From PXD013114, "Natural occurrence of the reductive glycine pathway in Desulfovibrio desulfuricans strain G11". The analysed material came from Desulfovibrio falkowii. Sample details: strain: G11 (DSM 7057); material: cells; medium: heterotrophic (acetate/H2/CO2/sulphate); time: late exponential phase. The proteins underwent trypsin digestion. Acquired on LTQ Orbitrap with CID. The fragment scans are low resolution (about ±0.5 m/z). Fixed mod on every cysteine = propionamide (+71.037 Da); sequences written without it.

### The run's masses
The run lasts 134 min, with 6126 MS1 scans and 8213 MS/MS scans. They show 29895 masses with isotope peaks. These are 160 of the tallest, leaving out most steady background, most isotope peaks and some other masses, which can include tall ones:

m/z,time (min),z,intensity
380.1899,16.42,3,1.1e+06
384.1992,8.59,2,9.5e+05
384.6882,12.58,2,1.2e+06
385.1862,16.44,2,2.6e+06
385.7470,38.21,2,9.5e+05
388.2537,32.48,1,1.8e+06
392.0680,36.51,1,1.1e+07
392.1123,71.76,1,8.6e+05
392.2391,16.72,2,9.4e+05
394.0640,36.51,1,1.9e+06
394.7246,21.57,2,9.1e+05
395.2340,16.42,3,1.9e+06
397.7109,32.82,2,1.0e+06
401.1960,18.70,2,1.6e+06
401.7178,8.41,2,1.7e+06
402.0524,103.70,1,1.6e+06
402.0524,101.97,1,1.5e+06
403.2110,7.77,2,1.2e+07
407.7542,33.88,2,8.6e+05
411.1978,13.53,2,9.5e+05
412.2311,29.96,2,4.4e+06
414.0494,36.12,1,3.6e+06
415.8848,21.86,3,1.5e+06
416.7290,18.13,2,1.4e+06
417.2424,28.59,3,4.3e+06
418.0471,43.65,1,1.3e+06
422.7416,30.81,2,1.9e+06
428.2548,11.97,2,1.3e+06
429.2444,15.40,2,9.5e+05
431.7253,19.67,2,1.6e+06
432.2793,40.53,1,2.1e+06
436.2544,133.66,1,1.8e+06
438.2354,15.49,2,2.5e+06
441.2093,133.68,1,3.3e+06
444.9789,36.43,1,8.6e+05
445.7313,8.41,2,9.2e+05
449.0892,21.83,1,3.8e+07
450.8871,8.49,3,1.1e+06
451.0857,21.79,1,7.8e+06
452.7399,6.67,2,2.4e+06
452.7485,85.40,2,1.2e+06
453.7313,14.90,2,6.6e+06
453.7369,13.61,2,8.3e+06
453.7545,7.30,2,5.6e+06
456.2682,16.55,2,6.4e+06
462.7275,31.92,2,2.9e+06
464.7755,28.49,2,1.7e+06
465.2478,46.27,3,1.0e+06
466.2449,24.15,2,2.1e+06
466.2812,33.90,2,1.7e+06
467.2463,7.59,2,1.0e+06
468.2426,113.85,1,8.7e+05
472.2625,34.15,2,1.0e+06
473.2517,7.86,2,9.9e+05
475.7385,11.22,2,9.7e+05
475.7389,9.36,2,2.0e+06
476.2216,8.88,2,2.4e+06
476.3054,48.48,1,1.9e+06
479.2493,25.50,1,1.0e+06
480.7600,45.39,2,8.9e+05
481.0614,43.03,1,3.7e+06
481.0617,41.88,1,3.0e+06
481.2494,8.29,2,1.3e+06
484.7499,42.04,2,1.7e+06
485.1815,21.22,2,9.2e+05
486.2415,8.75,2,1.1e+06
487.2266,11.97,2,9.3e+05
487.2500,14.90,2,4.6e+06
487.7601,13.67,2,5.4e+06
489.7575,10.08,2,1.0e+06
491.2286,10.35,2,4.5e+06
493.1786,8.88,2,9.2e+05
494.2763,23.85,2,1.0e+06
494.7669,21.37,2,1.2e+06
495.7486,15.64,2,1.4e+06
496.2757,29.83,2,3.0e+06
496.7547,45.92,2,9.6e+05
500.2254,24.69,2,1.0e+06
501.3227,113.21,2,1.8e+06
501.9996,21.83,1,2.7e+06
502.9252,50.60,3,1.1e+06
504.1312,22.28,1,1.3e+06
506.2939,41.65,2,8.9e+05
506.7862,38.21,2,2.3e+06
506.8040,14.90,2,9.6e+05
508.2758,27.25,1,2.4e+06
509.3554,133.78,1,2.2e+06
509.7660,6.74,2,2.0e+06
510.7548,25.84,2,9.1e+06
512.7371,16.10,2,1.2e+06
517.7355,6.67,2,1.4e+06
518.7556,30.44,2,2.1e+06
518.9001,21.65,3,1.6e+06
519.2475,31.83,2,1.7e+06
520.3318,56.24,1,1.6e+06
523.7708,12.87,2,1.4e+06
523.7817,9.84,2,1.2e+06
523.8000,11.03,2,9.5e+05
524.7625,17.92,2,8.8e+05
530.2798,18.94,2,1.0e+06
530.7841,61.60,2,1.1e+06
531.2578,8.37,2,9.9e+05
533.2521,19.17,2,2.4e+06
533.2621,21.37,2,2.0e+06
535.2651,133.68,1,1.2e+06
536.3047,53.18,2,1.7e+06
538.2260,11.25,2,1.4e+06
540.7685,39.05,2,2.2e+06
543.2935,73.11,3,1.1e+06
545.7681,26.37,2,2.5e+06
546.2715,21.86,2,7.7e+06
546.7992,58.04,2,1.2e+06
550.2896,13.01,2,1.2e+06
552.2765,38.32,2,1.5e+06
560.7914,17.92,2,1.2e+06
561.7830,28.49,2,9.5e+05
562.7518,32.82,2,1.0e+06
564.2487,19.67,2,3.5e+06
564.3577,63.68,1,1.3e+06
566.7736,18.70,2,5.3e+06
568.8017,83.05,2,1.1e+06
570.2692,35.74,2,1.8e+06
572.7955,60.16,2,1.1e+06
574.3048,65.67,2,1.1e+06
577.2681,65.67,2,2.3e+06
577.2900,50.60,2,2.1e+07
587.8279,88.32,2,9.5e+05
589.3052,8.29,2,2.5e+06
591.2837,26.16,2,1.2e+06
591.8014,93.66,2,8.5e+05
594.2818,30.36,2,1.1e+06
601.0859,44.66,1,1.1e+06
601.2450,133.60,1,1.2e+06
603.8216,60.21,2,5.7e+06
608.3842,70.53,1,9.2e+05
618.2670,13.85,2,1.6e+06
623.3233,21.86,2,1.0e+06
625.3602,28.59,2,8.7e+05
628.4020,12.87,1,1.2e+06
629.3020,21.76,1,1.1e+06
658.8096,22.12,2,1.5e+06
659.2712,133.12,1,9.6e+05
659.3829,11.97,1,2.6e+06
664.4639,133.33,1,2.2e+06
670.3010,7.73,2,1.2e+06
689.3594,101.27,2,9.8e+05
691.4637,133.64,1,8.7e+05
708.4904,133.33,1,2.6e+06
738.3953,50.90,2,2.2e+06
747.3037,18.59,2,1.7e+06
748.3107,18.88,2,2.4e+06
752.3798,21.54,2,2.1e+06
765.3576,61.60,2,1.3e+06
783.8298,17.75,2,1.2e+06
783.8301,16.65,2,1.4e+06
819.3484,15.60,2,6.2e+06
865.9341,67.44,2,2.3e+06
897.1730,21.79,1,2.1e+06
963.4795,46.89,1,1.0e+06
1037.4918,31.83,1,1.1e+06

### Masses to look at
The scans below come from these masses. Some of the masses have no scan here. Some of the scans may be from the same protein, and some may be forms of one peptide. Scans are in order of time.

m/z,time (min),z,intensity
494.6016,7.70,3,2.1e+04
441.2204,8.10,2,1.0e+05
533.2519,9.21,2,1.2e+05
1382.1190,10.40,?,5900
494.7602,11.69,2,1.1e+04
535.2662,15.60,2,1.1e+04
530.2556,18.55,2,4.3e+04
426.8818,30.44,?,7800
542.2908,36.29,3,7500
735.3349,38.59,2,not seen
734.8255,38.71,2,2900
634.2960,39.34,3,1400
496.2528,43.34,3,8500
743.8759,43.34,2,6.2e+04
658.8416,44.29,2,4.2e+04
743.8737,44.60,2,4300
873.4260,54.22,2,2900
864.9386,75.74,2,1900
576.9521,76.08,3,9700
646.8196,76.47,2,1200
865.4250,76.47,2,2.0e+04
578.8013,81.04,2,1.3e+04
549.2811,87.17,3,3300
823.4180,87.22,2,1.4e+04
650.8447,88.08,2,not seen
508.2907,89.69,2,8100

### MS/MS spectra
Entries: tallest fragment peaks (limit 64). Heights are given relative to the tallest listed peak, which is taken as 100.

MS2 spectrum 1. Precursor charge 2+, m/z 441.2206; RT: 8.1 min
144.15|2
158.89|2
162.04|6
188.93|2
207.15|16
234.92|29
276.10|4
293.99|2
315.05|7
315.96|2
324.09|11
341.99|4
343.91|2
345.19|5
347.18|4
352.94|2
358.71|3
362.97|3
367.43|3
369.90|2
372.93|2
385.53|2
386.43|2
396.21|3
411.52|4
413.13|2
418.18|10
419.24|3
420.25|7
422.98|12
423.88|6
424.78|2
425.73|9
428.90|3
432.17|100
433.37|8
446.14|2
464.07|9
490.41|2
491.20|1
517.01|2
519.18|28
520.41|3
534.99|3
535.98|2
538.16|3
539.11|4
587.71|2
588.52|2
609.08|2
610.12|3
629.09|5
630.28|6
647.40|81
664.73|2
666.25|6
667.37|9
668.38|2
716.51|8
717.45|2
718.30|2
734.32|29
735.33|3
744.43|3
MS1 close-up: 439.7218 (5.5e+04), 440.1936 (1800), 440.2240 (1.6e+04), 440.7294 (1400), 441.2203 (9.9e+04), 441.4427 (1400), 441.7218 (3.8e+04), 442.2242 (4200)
Peak labels: y2 +EK 276.10, y3 +A 347.18, y4 +A 418.18, y5 +T 519.18, y6 +Q 647.40, y6++ 324.09, y7 +S 734.32, b2 +FS 234.92, b4 +QT 464.07, b7 +AAE 735.33, y6-NH3 630.28, b3-H2O 345.19, a2 207.15, p-H2O++ 432.17, y4 isotope 419.24
Sequence: FSQTAAEK
Estimated probability: 99%

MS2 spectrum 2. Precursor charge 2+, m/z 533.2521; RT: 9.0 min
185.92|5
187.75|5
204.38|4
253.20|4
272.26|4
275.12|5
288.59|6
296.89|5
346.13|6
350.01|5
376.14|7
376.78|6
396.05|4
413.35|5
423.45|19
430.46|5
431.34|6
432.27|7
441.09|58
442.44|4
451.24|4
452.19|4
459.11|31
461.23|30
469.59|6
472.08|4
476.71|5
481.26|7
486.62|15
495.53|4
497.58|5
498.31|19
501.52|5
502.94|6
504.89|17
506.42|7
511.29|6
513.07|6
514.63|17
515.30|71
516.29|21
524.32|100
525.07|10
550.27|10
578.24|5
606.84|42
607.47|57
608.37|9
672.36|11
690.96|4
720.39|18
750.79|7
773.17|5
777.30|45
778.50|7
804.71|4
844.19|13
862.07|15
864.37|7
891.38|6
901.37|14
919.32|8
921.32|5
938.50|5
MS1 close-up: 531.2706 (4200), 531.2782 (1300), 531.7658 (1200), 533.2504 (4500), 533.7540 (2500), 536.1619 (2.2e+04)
Peak labels: y3 +AGK 275.12, y4 +T 376.14, y5 +C 550.27, y6 +G 607.47, y7 +L 720.39, y8 +G 777.30, y9 +S 864.37, y10 +G 921.32, y10++ 461.23, y11++ +S 504.89, b5 346.13, b6 +L 459.11, b10 862.07, b11 +G 919.32, b6-H2O 441.09, b7-H2O 498.31, b8-H2O 672.36, b9-H2O 773.17, b10-H2O 844.19, b11-H2O 901.37, a11 891.38, p-H2O++ 524.32, y6 isotope 608.37
Sequence: GSGSGLGCTAGK
Estimated probability: 99%

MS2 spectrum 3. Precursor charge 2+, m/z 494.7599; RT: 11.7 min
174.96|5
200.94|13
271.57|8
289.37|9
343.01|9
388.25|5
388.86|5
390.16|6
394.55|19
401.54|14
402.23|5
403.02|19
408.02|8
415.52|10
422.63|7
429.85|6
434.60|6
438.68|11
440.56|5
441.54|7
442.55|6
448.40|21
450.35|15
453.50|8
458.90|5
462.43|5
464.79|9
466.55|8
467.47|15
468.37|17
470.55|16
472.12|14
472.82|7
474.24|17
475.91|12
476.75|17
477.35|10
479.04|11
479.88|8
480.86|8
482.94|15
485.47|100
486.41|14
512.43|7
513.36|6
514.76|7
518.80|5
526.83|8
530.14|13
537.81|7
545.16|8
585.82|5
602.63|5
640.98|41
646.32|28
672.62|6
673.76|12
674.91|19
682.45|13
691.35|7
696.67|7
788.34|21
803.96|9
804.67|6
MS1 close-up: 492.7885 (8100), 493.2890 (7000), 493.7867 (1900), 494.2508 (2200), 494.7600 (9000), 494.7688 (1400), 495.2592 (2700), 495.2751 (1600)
Peak labels: y1 +R 174.96, y4 +NGG 403.02, y5 +A 474.24, y6 +A 545.16, y7 +T 646.32, y9 +AA 788.34, b2 +SI 200.94, b4 +AA 343.01, p-H2O++ 485.47
Sequence: SIAATAANGGR
Estimated probability: 99%

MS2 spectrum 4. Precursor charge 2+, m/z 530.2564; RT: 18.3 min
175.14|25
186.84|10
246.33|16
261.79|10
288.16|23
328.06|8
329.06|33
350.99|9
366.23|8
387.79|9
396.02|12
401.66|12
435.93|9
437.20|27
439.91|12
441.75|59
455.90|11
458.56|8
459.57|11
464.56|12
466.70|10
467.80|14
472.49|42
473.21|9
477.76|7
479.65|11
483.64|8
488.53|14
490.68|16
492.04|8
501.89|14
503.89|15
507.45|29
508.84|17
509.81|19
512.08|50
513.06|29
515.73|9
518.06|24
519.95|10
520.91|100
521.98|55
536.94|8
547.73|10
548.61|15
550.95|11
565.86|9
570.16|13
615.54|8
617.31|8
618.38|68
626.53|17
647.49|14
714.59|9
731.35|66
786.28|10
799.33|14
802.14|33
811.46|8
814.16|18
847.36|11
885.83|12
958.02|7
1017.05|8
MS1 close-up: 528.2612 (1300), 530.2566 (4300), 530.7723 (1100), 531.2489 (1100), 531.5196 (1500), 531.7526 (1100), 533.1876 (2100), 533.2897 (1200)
Peak labels: y1 +R 175.14, y2 +A 246.33, y5 +QDE 618.38, y6 +L 731.35, y6++ 366.23, y7 +A 802.14, y7++ 401.66, y8++ +A 437.20, b4 329.06, b6 +LQ 570.16, b8 +DE 814.16, y4-NH3 or y9++ 473.21, p-H2O++ 520.91
Sequence: DAAALQDEAR
Estimated probability: 99%

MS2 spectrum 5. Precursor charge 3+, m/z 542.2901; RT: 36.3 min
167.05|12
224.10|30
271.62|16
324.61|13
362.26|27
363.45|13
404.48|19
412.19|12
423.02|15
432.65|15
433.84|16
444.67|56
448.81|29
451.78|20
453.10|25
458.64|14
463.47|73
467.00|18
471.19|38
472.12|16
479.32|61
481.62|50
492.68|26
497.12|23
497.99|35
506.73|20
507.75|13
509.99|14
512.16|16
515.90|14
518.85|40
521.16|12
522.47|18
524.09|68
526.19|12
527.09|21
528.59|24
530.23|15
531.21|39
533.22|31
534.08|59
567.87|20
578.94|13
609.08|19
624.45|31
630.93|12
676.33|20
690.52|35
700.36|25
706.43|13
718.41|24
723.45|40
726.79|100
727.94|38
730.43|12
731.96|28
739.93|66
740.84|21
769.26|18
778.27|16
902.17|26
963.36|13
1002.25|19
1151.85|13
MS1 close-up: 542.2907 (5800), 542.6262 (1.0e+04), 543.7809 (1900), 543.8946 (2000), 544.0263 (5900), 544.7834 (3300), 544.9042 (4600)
Peak labels: y5 624.45, y6 +V 723.45, y6++ 362.26, y8++ +SD 463.47, y9++ +D 521.16, y13++ 726.79, y14+++ +T 518.85, b7 700.36, b9++ +SD 451.78, b13++ 690.52, b14++ +V 739.93, y6-NH3 706.43
Sequence: ATGVKQDSDVQHLVK
Estimated probability: 99%

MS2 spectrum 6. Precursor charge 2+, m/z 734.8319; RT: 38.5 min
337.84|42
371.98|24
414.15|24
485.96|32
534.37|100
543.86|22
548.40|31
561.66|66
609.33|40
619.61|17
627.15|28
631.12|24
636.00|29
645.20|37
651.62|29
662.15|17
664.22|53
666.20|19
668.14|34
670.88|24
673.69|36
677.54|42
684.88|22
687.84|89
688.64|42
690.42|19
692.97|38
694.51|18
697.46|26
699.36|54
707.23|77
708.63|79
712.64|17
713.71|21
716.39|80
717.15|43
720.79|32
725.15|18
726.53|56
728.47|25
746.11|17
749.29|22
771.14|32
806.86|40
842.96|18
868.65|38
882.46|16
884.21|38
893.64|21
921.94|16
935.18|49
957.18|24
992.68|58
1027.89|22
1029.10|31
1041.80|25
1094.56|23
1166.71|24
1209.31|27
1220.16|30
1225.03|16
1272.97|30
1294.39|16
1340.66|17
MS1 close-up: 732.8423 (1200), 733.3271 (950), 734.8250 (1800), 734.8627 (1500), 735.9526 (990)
Peak labels: y4 534.37, y5 +C 708.63, y8 +ANV 992.68, y9 +C 1166.71, y10++ +A 619.61, b5 548.40, b6 +N 662.15, y5-H2O 690.42, b11 or y11 1294.39
Sequence: CGACANVCPVYR
Estimated probability: 99%

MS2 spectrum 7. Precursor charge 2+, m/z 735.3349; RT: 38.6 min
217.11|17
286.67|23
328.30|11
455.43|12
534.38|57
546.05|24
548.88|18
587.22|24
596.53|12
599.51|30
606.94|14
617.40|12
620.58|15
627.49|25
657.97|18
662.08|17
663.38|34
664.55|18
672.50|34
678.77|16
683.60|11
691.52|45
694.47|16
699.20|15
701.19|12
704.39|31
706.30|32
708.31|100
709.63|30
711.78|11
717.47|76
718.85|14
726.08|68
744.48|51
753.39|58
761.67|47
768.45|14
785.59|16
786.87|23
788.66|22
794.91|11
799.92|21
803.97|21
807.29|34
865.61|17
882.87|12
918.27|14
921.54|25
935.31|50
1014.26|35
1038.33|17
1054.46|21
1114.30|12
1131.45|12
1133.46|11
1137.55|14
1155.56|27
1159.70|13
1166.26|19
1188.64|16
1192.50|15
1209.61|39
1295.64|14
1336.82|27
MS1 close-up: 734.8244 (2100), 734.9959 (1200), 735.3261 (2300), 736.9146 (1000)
Peak labels: y4 534.38, y5 +C 708.31, y6 +V 807.29, y7 +N 921.54, b6 662.08, b8 +VC 935.31, b10 +PV 1131.45, b8-NH3 918.27, p-H2O++ 726.08
Sequence: CGACANVCPVYR with an M+1 precursor
Estimated probability: 99%

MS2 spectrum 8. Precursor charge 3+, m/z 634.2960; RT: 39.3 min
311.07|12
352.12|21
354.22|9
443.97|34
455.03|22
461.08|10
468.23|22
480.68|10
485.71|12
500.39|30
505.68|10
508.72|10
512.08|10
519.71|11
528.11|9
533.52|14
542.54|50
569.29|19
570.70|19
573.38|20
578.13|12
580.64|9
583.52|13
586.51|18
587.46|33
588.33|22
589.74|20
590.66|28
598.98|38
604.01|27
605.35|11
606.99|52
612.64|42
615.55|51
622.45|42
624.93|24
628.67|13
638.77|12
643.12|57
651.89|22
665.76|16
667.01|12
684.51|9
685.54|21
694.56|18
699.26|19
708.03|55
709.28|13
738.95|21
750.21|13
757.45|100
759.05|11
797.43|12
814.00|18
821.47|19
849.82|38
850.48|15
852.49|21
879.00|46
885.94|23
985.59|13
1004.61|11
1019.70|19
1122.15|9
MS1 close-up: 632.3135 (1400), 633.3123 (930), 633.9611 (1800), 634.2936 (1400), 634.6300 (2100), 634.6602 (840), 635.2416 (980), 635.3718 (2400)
Peak labels: y7++ 443.97, y8++ +L 500.39, y10++ +SS 587.46, y12++ +IQ 708.03, y13++ +V 757.45, y14++ +Q 821.47, y15++ +G 849.82, b14++ 684.51, b6-H2O 468.23, b12-H2O++ 542.54
Sequence: GSGGQVIQSSLSHEDENR with an M+1 precursor
Estimated probability: 75%
Other possibilities: GSGGQVIQSSLSHEDEN[+0.9840]R (15%); GSGGQVIQ[+0.9840]SSLSHEDENR (10%)
Deamidation and a 13C precursor both add about 1 Da.

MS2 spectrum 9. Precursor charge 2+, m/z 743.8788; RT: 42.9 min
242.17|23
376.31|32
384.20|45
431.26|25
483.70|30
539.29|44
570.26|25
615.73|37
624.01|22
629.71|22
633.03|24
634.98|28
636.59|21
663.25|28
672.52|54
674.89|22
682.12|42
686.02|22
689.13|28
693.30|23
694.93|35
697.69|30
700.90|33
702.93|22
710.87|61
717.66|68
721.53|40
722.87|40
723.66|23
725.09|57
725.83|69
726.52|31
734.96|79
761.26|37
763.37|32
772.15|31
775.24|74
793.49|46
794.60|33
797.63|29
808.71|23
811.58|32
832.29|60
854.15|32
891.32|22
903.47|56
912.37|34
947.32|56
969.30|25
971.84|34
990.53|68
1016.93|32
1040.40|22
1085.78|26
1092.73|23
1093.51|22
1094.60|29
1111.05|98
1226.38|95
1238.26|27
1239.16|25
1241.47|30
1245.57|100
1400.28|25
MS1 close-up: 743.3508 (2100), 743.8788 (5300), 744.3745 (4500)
Peak labels: y3 +DKN 376.31, y6 +DAA 633.03, y7 +Q 761.26, y8 +A 832.29, y9 +A 903.47, y10 +S 990.53, y13 +AAL 1245.57, b2 +LQ 242.17, b4 +AA 384.20, b8 726.52, b10 +QD 969.30, b11 +A 1040.40, b13 +AD 1226.38, b12-NH3 1094.60, p-H2O++ 734.96
Sequence: LQAALSAAQDAADKN
Estimated probability: 99%

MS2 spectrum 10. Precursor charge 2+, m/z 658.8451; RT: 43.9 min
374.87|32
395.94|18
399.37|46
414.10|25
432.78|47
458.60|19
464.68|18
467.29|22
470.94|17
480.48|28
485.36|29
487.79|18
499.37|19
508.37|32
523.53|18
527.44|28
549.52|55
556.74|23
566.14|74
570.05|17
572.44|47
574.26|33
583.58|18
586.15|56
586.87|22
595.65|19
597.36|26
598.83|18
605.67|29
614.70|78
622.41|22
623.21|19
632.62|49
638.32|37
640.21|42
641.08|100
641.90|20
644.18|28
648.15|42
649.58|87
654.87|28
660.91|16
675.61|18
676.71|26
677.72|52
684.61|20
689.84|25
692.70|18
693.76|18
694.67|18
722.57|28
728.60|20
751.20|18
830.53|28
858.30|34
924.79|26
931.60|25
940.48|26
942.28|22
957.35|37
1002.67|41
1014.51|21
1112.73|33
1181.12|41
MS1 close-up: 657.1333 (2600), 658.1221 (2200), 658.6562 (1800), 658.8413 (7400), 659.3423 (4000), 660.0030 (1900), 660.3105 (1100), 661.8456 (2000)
Peak labels: y8 931.60, y9 +A 1002.67, b7 586.15, b10 +NEI 942.28, p-H2O++ 649.58
Sequence: AATAAEANEIISR
Estimated probability: 90%

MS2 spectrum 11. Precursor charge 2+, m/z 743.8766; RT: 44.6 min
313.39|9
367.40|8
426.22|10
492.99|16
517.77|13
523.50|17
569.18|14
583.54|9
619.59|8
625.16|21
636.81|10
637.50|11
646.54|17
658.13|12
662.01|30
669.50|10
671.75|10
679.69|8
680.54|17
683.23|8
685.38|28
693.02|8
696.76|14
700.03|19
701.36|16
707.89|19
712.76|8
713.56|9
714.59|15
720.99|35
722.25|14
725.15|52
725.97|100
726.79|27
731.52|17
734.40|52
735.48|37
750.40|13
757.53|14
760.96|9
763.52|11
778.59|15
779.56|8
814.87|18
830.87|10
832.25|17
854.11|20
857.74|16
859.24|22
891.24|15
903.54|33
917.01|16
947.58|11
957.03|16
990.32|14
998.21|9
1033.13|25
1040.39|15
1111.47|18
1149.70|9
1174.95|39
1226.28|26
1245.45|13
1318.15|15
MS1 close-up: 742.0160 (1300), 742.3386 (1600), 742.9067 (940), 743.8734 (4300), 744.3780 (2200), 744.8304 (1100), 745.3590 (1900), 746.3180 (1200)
The same precursor as scan 9, but 2 min later. The peaks in common include scan 9's b11, y8, y9, y10 and y13.
Peak labels: y8 832.25, y9 +A 903.54, y10 +S 990.32, y13 +AAL 1245.45, b11 1040.39, b12 +A 1111.47, p-H2O++ 734.40
Sequence: LQAALSAAQDAADKN
Estimated probability: 99%

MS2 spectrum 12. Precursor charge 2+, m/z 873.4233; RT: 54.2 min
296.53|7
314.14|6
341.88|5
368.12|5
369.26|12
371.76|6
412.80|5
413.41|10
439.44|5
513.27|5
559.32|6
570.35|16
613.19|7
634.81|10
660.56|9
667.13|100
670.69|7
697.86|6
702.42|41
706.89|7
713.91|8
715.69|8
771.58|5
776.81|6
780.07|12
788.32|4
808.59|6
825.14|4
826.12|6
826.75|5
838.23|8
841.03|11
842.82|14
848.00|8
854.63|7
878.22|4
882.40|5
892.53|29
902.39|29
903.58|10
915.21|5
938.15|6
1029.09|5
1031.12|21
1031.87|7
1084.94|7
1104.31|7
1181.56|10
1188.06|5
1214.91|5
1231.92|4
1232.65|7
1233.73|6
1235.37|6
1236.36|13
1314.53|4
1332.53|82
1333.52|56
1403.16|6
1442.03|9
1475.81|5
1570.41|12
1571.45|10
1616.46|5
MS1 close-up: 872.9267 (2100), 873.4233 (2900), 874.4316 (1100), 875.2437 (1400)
Peak labels: y4 513.27, y6 +QM[+15.9949] 788.32, y8 +GG 902.39, y9 +E 1031.12, y11 +GF 1235.37, y12 +P 1332.53, y12++ 667.13, y13++ +A 702.42, b6 413.41, b17 1570.41, y12-H2O 1314.53, b11-H2O 882.40, a5 314.14, y8 isotope 903.58, y12 isotope 1333.52, b17 isotope 1571.45
Sequence: AGGGVAPGFEGGQM[+15.9949]PLQR with an M+1 precursor
Estimated probability: 99%

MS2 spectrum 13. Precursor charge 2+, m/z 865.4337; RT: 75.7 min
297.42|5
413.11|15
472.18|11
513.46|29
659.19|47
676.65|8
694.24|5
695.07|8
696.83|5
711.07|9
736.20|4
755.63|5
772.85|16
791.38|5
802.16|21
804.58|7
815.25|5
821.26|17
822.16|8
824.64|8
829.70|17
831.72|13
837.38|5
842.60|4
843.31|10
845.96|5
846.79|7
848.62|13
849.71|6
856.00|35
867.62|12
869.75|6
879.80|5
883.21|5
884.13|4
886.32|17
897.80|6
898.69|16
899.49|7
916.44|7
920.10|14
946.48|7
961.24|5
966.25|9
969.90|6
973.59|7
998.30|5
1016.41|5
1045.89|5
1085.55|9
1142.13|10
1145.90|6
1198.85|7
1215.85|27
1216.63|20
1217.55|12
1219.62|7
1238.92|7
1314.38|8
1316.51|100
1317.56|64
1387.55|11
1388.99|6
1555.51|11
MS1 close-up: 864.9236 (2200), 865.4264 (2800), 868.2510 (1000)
Peak labels: y4 513.46, y8 886.32, y11 +GFE 1219.62, y12 +P 1316.51, y12++ 659.19, y13 +A 1387.55, y13++ 694.24, y15++ +GV 772.85, b6 413.11, b10 843.31, b13 +GGQ 1085.55, y9-NH3 998.30, a10 815.25, y17++ or y7 829.70, p-H2O++ 856.00, y12 isotope 1317.56
Sequence: AGGGVAPGFEGGQMPLQR with an M+1 precursor
Estimated probability: 90%

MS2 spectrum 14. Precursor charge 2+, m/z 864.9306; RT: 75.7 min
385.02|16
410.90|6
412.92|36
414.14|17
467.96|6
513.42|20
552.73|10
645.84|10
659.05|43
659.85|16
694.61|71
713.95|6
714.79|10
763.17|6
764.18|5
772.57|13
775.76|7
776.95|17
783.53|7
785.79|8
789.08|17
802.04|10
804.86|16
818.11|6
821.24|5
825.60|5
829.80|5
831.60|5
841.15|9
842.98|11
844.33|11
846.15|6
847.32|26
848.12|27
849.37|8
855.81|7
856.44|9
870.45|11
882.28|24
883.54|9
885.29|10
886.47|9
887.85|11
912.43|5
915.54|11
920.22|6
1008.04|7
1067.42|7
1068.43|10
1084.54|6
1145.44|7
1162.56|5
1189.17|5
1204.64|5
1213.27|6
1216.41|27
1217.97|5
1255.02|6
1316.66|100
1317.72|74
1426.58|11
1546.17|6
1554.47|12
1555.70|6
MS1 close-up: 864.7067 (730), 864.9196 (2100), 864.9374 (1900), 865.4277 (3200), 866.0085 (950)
Peak labels: y4 513.42, y10 1162.56, y12 +PG 1316.66, y12++ 659.05, y13++ +A 694.61, b6 412.92, b14 1216.41, b16 +PL 1426.58, b17 +Q 1554.47, y10-NH3 1145.44, b11-H2O 882.28, b13-H2O 1067.42, b13-NH3 1068.43, a6 385.02, y15++ or y6 772.57, p-H2O++ 855.81, y12 isotope 1317.72
Sequence: AGGGVAPGFEGGQMPLQR
Estimated probability: 99%

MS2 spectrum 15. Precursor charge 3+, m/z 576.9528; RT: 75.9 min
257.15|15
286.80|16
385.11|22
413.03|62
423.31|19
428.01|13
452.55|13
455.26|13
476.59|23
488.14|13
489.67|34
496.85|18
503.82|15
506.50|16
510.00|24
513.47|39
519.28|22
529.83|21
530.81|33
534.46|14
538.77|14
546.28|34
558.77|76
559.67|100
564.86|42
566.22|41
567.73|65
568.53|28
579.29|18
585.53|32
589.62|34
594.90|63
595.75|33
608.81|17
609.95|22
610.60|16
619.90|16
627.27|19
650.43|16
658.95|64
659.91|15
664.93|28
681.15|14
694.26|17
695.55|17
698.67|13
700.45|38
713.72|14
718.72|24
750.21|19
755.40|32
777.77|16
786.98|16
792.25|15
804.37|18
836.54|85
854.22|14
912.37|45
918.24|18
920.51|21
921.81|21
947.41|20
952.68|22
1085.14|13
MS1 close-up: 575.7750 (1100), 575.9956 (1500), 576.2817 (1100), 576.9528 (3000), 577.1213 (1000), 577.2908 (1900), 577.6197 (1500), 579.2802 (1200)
The same neutral mass as scan 14, at another charge and at about the same time. Shared peaks include that scan's y4, y12++ and y13++.
Peak labels: y4 513.47, y4++ 257.15, y11++ 610.60, y12++ +P 658.95, y13++ +A 694.26, b14++ 608.81, b16++ +PL 713.72, b17++ +Q 777.77, y5-NH3 627.27, b13-H2O++ 534.46
Sequence: AGGGVAPGFEGGQMPLQR
Estimated probability: 90%

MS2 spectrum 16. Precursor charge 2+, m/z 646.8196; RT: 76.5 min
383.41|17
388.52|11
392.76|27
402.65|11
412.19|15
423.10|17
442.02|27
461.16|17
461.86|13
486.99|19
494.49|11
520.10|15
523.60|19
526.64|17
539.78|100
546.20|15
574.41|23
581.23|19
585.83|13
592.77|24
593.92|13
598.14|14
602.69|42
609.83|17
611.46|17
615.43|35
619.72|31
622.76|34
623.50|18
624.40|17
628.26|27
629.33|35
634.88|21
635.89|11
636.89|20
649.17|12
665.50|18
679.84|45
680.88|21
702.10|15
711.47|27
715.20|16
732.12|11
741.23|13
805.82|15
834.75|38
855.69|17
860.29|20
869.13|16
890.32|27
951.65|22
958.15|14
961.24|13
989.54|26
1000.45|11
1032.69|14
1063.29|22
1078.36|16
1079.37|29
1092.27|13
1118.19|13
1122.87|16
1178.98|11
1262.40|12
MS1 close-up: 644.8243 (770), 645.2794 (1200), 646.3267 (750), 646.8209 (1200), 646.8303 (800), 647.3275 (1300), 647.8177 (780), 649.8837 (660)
Peak labels: y5 461.16, y6 +I 574.41, y9 +NMA 890.32
Sequence: LSMANMAIEAGGK
Estimated probability: 90%

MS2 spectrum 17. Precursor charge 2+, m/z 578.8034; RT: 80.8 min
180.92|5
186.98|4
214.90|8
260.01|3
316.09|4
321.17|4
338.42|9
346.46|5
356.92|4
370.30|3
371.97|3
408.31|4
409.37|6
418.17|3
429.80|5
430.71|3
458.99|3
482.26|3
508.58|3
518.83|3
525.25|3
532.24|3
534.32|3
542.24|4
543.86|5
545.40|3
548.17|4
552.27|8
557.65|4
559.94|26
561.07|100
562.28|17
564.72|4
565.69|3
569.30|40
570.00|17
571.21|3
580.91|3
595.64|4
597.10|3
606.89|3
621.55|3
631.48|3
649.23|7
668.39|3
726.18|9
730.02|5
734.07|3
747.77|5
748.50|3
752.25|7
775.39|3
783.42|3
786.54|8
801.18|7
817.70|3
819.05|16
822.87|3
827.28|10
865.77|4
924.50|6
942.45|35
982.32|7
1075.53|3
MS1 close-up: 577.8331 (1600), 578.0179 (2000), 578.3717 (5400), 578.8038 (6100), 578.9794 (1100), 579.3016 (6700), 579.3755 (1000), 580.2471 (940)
Peak labels: y6 726.18, y7 +T 827.28, y8 +D 942.45, b2 +TL 214.90, b6 649.23, b8 +VA 819.05, b9 +Y 982.32, b5-H2O 559.94, b8-H2O 801.18, a2 186.98, p-H2O++ 569.30
Sequence: TLDTFAVAYR
Estimated probability: 99%

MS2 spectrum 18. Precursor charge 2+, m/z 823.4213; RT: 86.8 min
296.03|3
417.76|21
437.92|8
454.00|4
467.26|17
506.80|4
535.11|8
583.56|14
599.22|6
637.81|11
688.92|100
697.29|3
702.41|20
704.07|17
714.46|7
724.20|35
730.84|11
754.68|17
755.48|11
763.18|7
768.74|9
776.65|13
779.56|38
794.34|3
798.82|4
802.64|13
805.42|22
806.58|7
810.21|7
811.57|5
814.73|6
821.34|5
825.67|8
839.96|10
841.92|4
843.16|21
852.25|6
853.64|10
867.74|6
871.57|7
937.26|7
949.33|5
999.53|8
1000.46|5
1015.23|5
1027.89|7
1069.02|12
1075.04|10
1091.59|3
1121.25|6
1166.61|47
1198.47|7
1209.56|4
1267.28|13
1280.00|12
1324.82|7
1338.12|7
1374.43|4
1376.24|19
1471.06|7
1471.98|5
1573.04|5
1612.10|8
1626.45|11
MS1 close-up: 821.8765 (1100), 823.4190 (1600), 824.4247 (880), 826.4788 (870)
Peak labels: y10 1166.61, y12++ +PL 688.92, y13++ +A 724.20, b8 779.56
Sequence: VVAPLPSDGNTAYWR
Estimated probability: 90%

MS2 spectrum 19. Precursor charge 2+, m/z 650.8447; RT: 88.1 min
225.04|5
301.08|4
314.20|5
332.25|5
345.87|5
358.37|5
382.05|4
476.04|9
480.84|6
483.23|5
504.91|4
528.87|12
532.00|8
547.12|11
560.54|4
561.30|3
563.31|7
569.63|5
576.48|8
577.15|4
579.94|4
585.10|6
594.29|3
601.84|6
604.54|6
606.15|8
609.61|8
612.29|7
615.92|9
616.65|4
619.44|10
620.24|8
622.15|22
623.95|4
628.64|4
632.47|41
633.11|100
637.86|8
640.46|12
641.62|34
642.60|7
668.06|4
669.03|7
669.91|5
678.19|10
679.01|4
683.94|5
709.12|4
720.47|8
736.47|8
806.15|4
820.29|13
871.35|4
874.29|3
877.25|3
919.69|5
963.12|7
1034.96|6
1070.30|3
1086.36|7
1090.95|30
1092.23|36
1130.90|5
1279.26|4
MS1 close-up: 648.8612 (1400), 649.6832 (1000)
Peak labels: y7 820.29, y8 +V 919.69, y9++ +H 528.87, y10++ +M 594.29, b3 +IMH 382.05, p-H2O++ 641.62
Sequence: IMHVVFLDNGR
Estimated probability: 90%

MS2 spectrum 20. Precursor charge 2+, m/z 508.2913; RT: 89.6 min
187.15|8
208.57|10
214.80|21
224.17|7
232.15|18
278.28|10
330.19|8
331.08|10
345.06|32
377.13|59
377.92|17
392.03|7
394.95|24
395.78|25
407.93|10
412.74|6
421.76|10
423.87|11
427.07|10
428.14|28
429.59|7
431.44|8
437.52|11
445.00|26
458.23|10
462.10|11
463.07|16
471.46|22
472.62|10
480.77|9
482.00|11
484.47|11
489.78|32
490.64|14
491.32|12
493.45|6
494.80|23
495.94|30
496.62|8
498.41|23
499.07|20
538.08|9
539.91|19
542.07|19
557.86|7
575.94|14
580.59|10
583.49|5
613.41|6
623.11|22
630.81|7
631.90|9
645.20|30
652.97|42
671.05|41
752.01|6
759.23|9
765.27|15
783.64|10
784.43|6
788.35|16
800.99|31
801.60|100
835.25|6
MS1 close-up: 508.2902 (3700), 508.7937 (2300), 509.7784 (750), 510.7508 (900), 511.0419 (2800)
Peak labels: y2 +GR 232.15, y3 +I 345.06, y4 +I 458.23, y7 +DDL 801.60, b3 +TLD 330.19, b4 +D 445.00, b6 +LI 671.05, y7-H2O++ 392.03, b4-H2O 427.07, a2 187.15, b2 or y2-NH3 214.80, p-H2O++ 499.07
Sequence: TLDDLIIGR
Estimated probability: 99%

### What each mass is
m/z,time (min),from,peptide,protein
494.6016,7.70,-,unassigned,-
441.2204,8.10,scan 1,FSQTAAEK,rplO
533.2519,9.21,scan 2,GSGSGLGCTAGK,rplO
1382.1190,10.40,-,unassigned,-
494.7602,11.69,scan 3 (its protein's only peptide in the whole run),SIAATAANGGR,Hydratase (A0ABQ0EBS2) (rests on one peptide)
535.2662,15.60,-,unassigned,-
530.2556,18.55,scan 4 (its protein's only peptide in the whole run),DAAALQDEAR,Protein phosphatase CheZ (A0ABQ0EAP3) (rests on one peptide)
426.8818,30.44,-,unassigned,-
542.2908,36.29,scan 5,ATGVKQDSDVQHLVK,LUD domain-containing protein (A0ABQ0E4P9)
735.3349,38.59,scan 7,CGACANVCPVYR with an M+1 precursor,LUD domain-containing protein (A0ABQ0E4P9)
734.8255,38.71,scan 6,CGACANVCPVYR,LUD domain-containing protein (A0ABQ0E4P9)
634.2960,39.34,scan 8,GSGGQVIQSSLSHEDENR with an M+1 precursor (uncertain),DUF1269 domain-containing protein (A0ABQ0E6C0)
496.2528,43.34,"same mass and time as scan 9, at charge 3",LQAALSAAQDAADKN,DUF1269 domain-containing protein (A0ABQ0E6C0)
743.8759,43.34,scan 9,LQAALSAAQDAADKN,DUF1269 domain-containing protein (A0ABQ0E6C0)
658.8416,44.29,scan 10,AATAAEANEIISR,LUD domain-containing protein (A0ABQ0E4P9)
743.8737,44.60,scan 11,LQAALSAAQDAADKN,DUF1269 domain-containing protein (A0ABQ0E6C0)
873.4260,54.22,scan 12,AGGGVAPGFEGGQM[+15.9949]PLQR with an M+1 precursor,rplO
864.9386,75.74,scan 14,AGGGVAPGFEGGQMPLQR,rplO
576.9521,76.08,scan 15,AGGGVAPGFEGGQMPLQR,rplO
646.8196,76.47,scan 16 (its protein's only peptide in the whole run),LSMANMAIEAGGK,leuC (rests on one peptide)
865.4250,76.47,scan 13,AGGGVAPGFEGGQMPLQR with an M+1 precursor,rplO
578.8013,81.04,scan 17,TLDTFAVAYR,LUD domain-containing protein (A0ABQ0E4P9)
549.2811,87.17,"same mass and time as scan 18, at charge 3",VVAPLPSDGNTAYWR,Nitroreductase family protein (A0ABQ0ECT8)
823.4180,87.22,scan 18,VVAPLPSDGNTAYWR,Nitroreductase family protein (A0ABQ0ECT8)
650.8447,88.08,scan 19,IMHVVFLDNGR,LUD domain-containing protein (A0ABQ0E4P9)
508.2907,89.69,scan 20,TLDDLIIGR,Nitroreductase family protein (A0ABQ0ECT8)

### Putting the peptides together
- Scans 1, 2, 12, 13, 14 and 15: 3 peptides of Large ribosomal subunit protein uL15 (rplO, A0ABQ0E9M4). These scans cover residues 22-33, 42-59 and 129-136 of its 153 residues.
- Scans 5, 6, 7, 10, 17 and 19: 5 peptides of LUD domain-containing protein (Defa_01990, A0ABQ0E4P9). These scans cover residues 27-36, 87-99, 172-186, 289-299 and 317-328 of its 716 residues.
- Scans 8, 9 and 11: 2 peptides of DUF1269 domain-containing protein (Defa_06700, A0ABQ0E6C0). These scans cover residues 136-168 of its 168 residues.
- Scans 18 and 20: 2 peptides of Nitroreductase family protein (Defa_29050, A0ABQ0ECT8). These scans cover residues 157-171 and 183-191 of its 192 residues.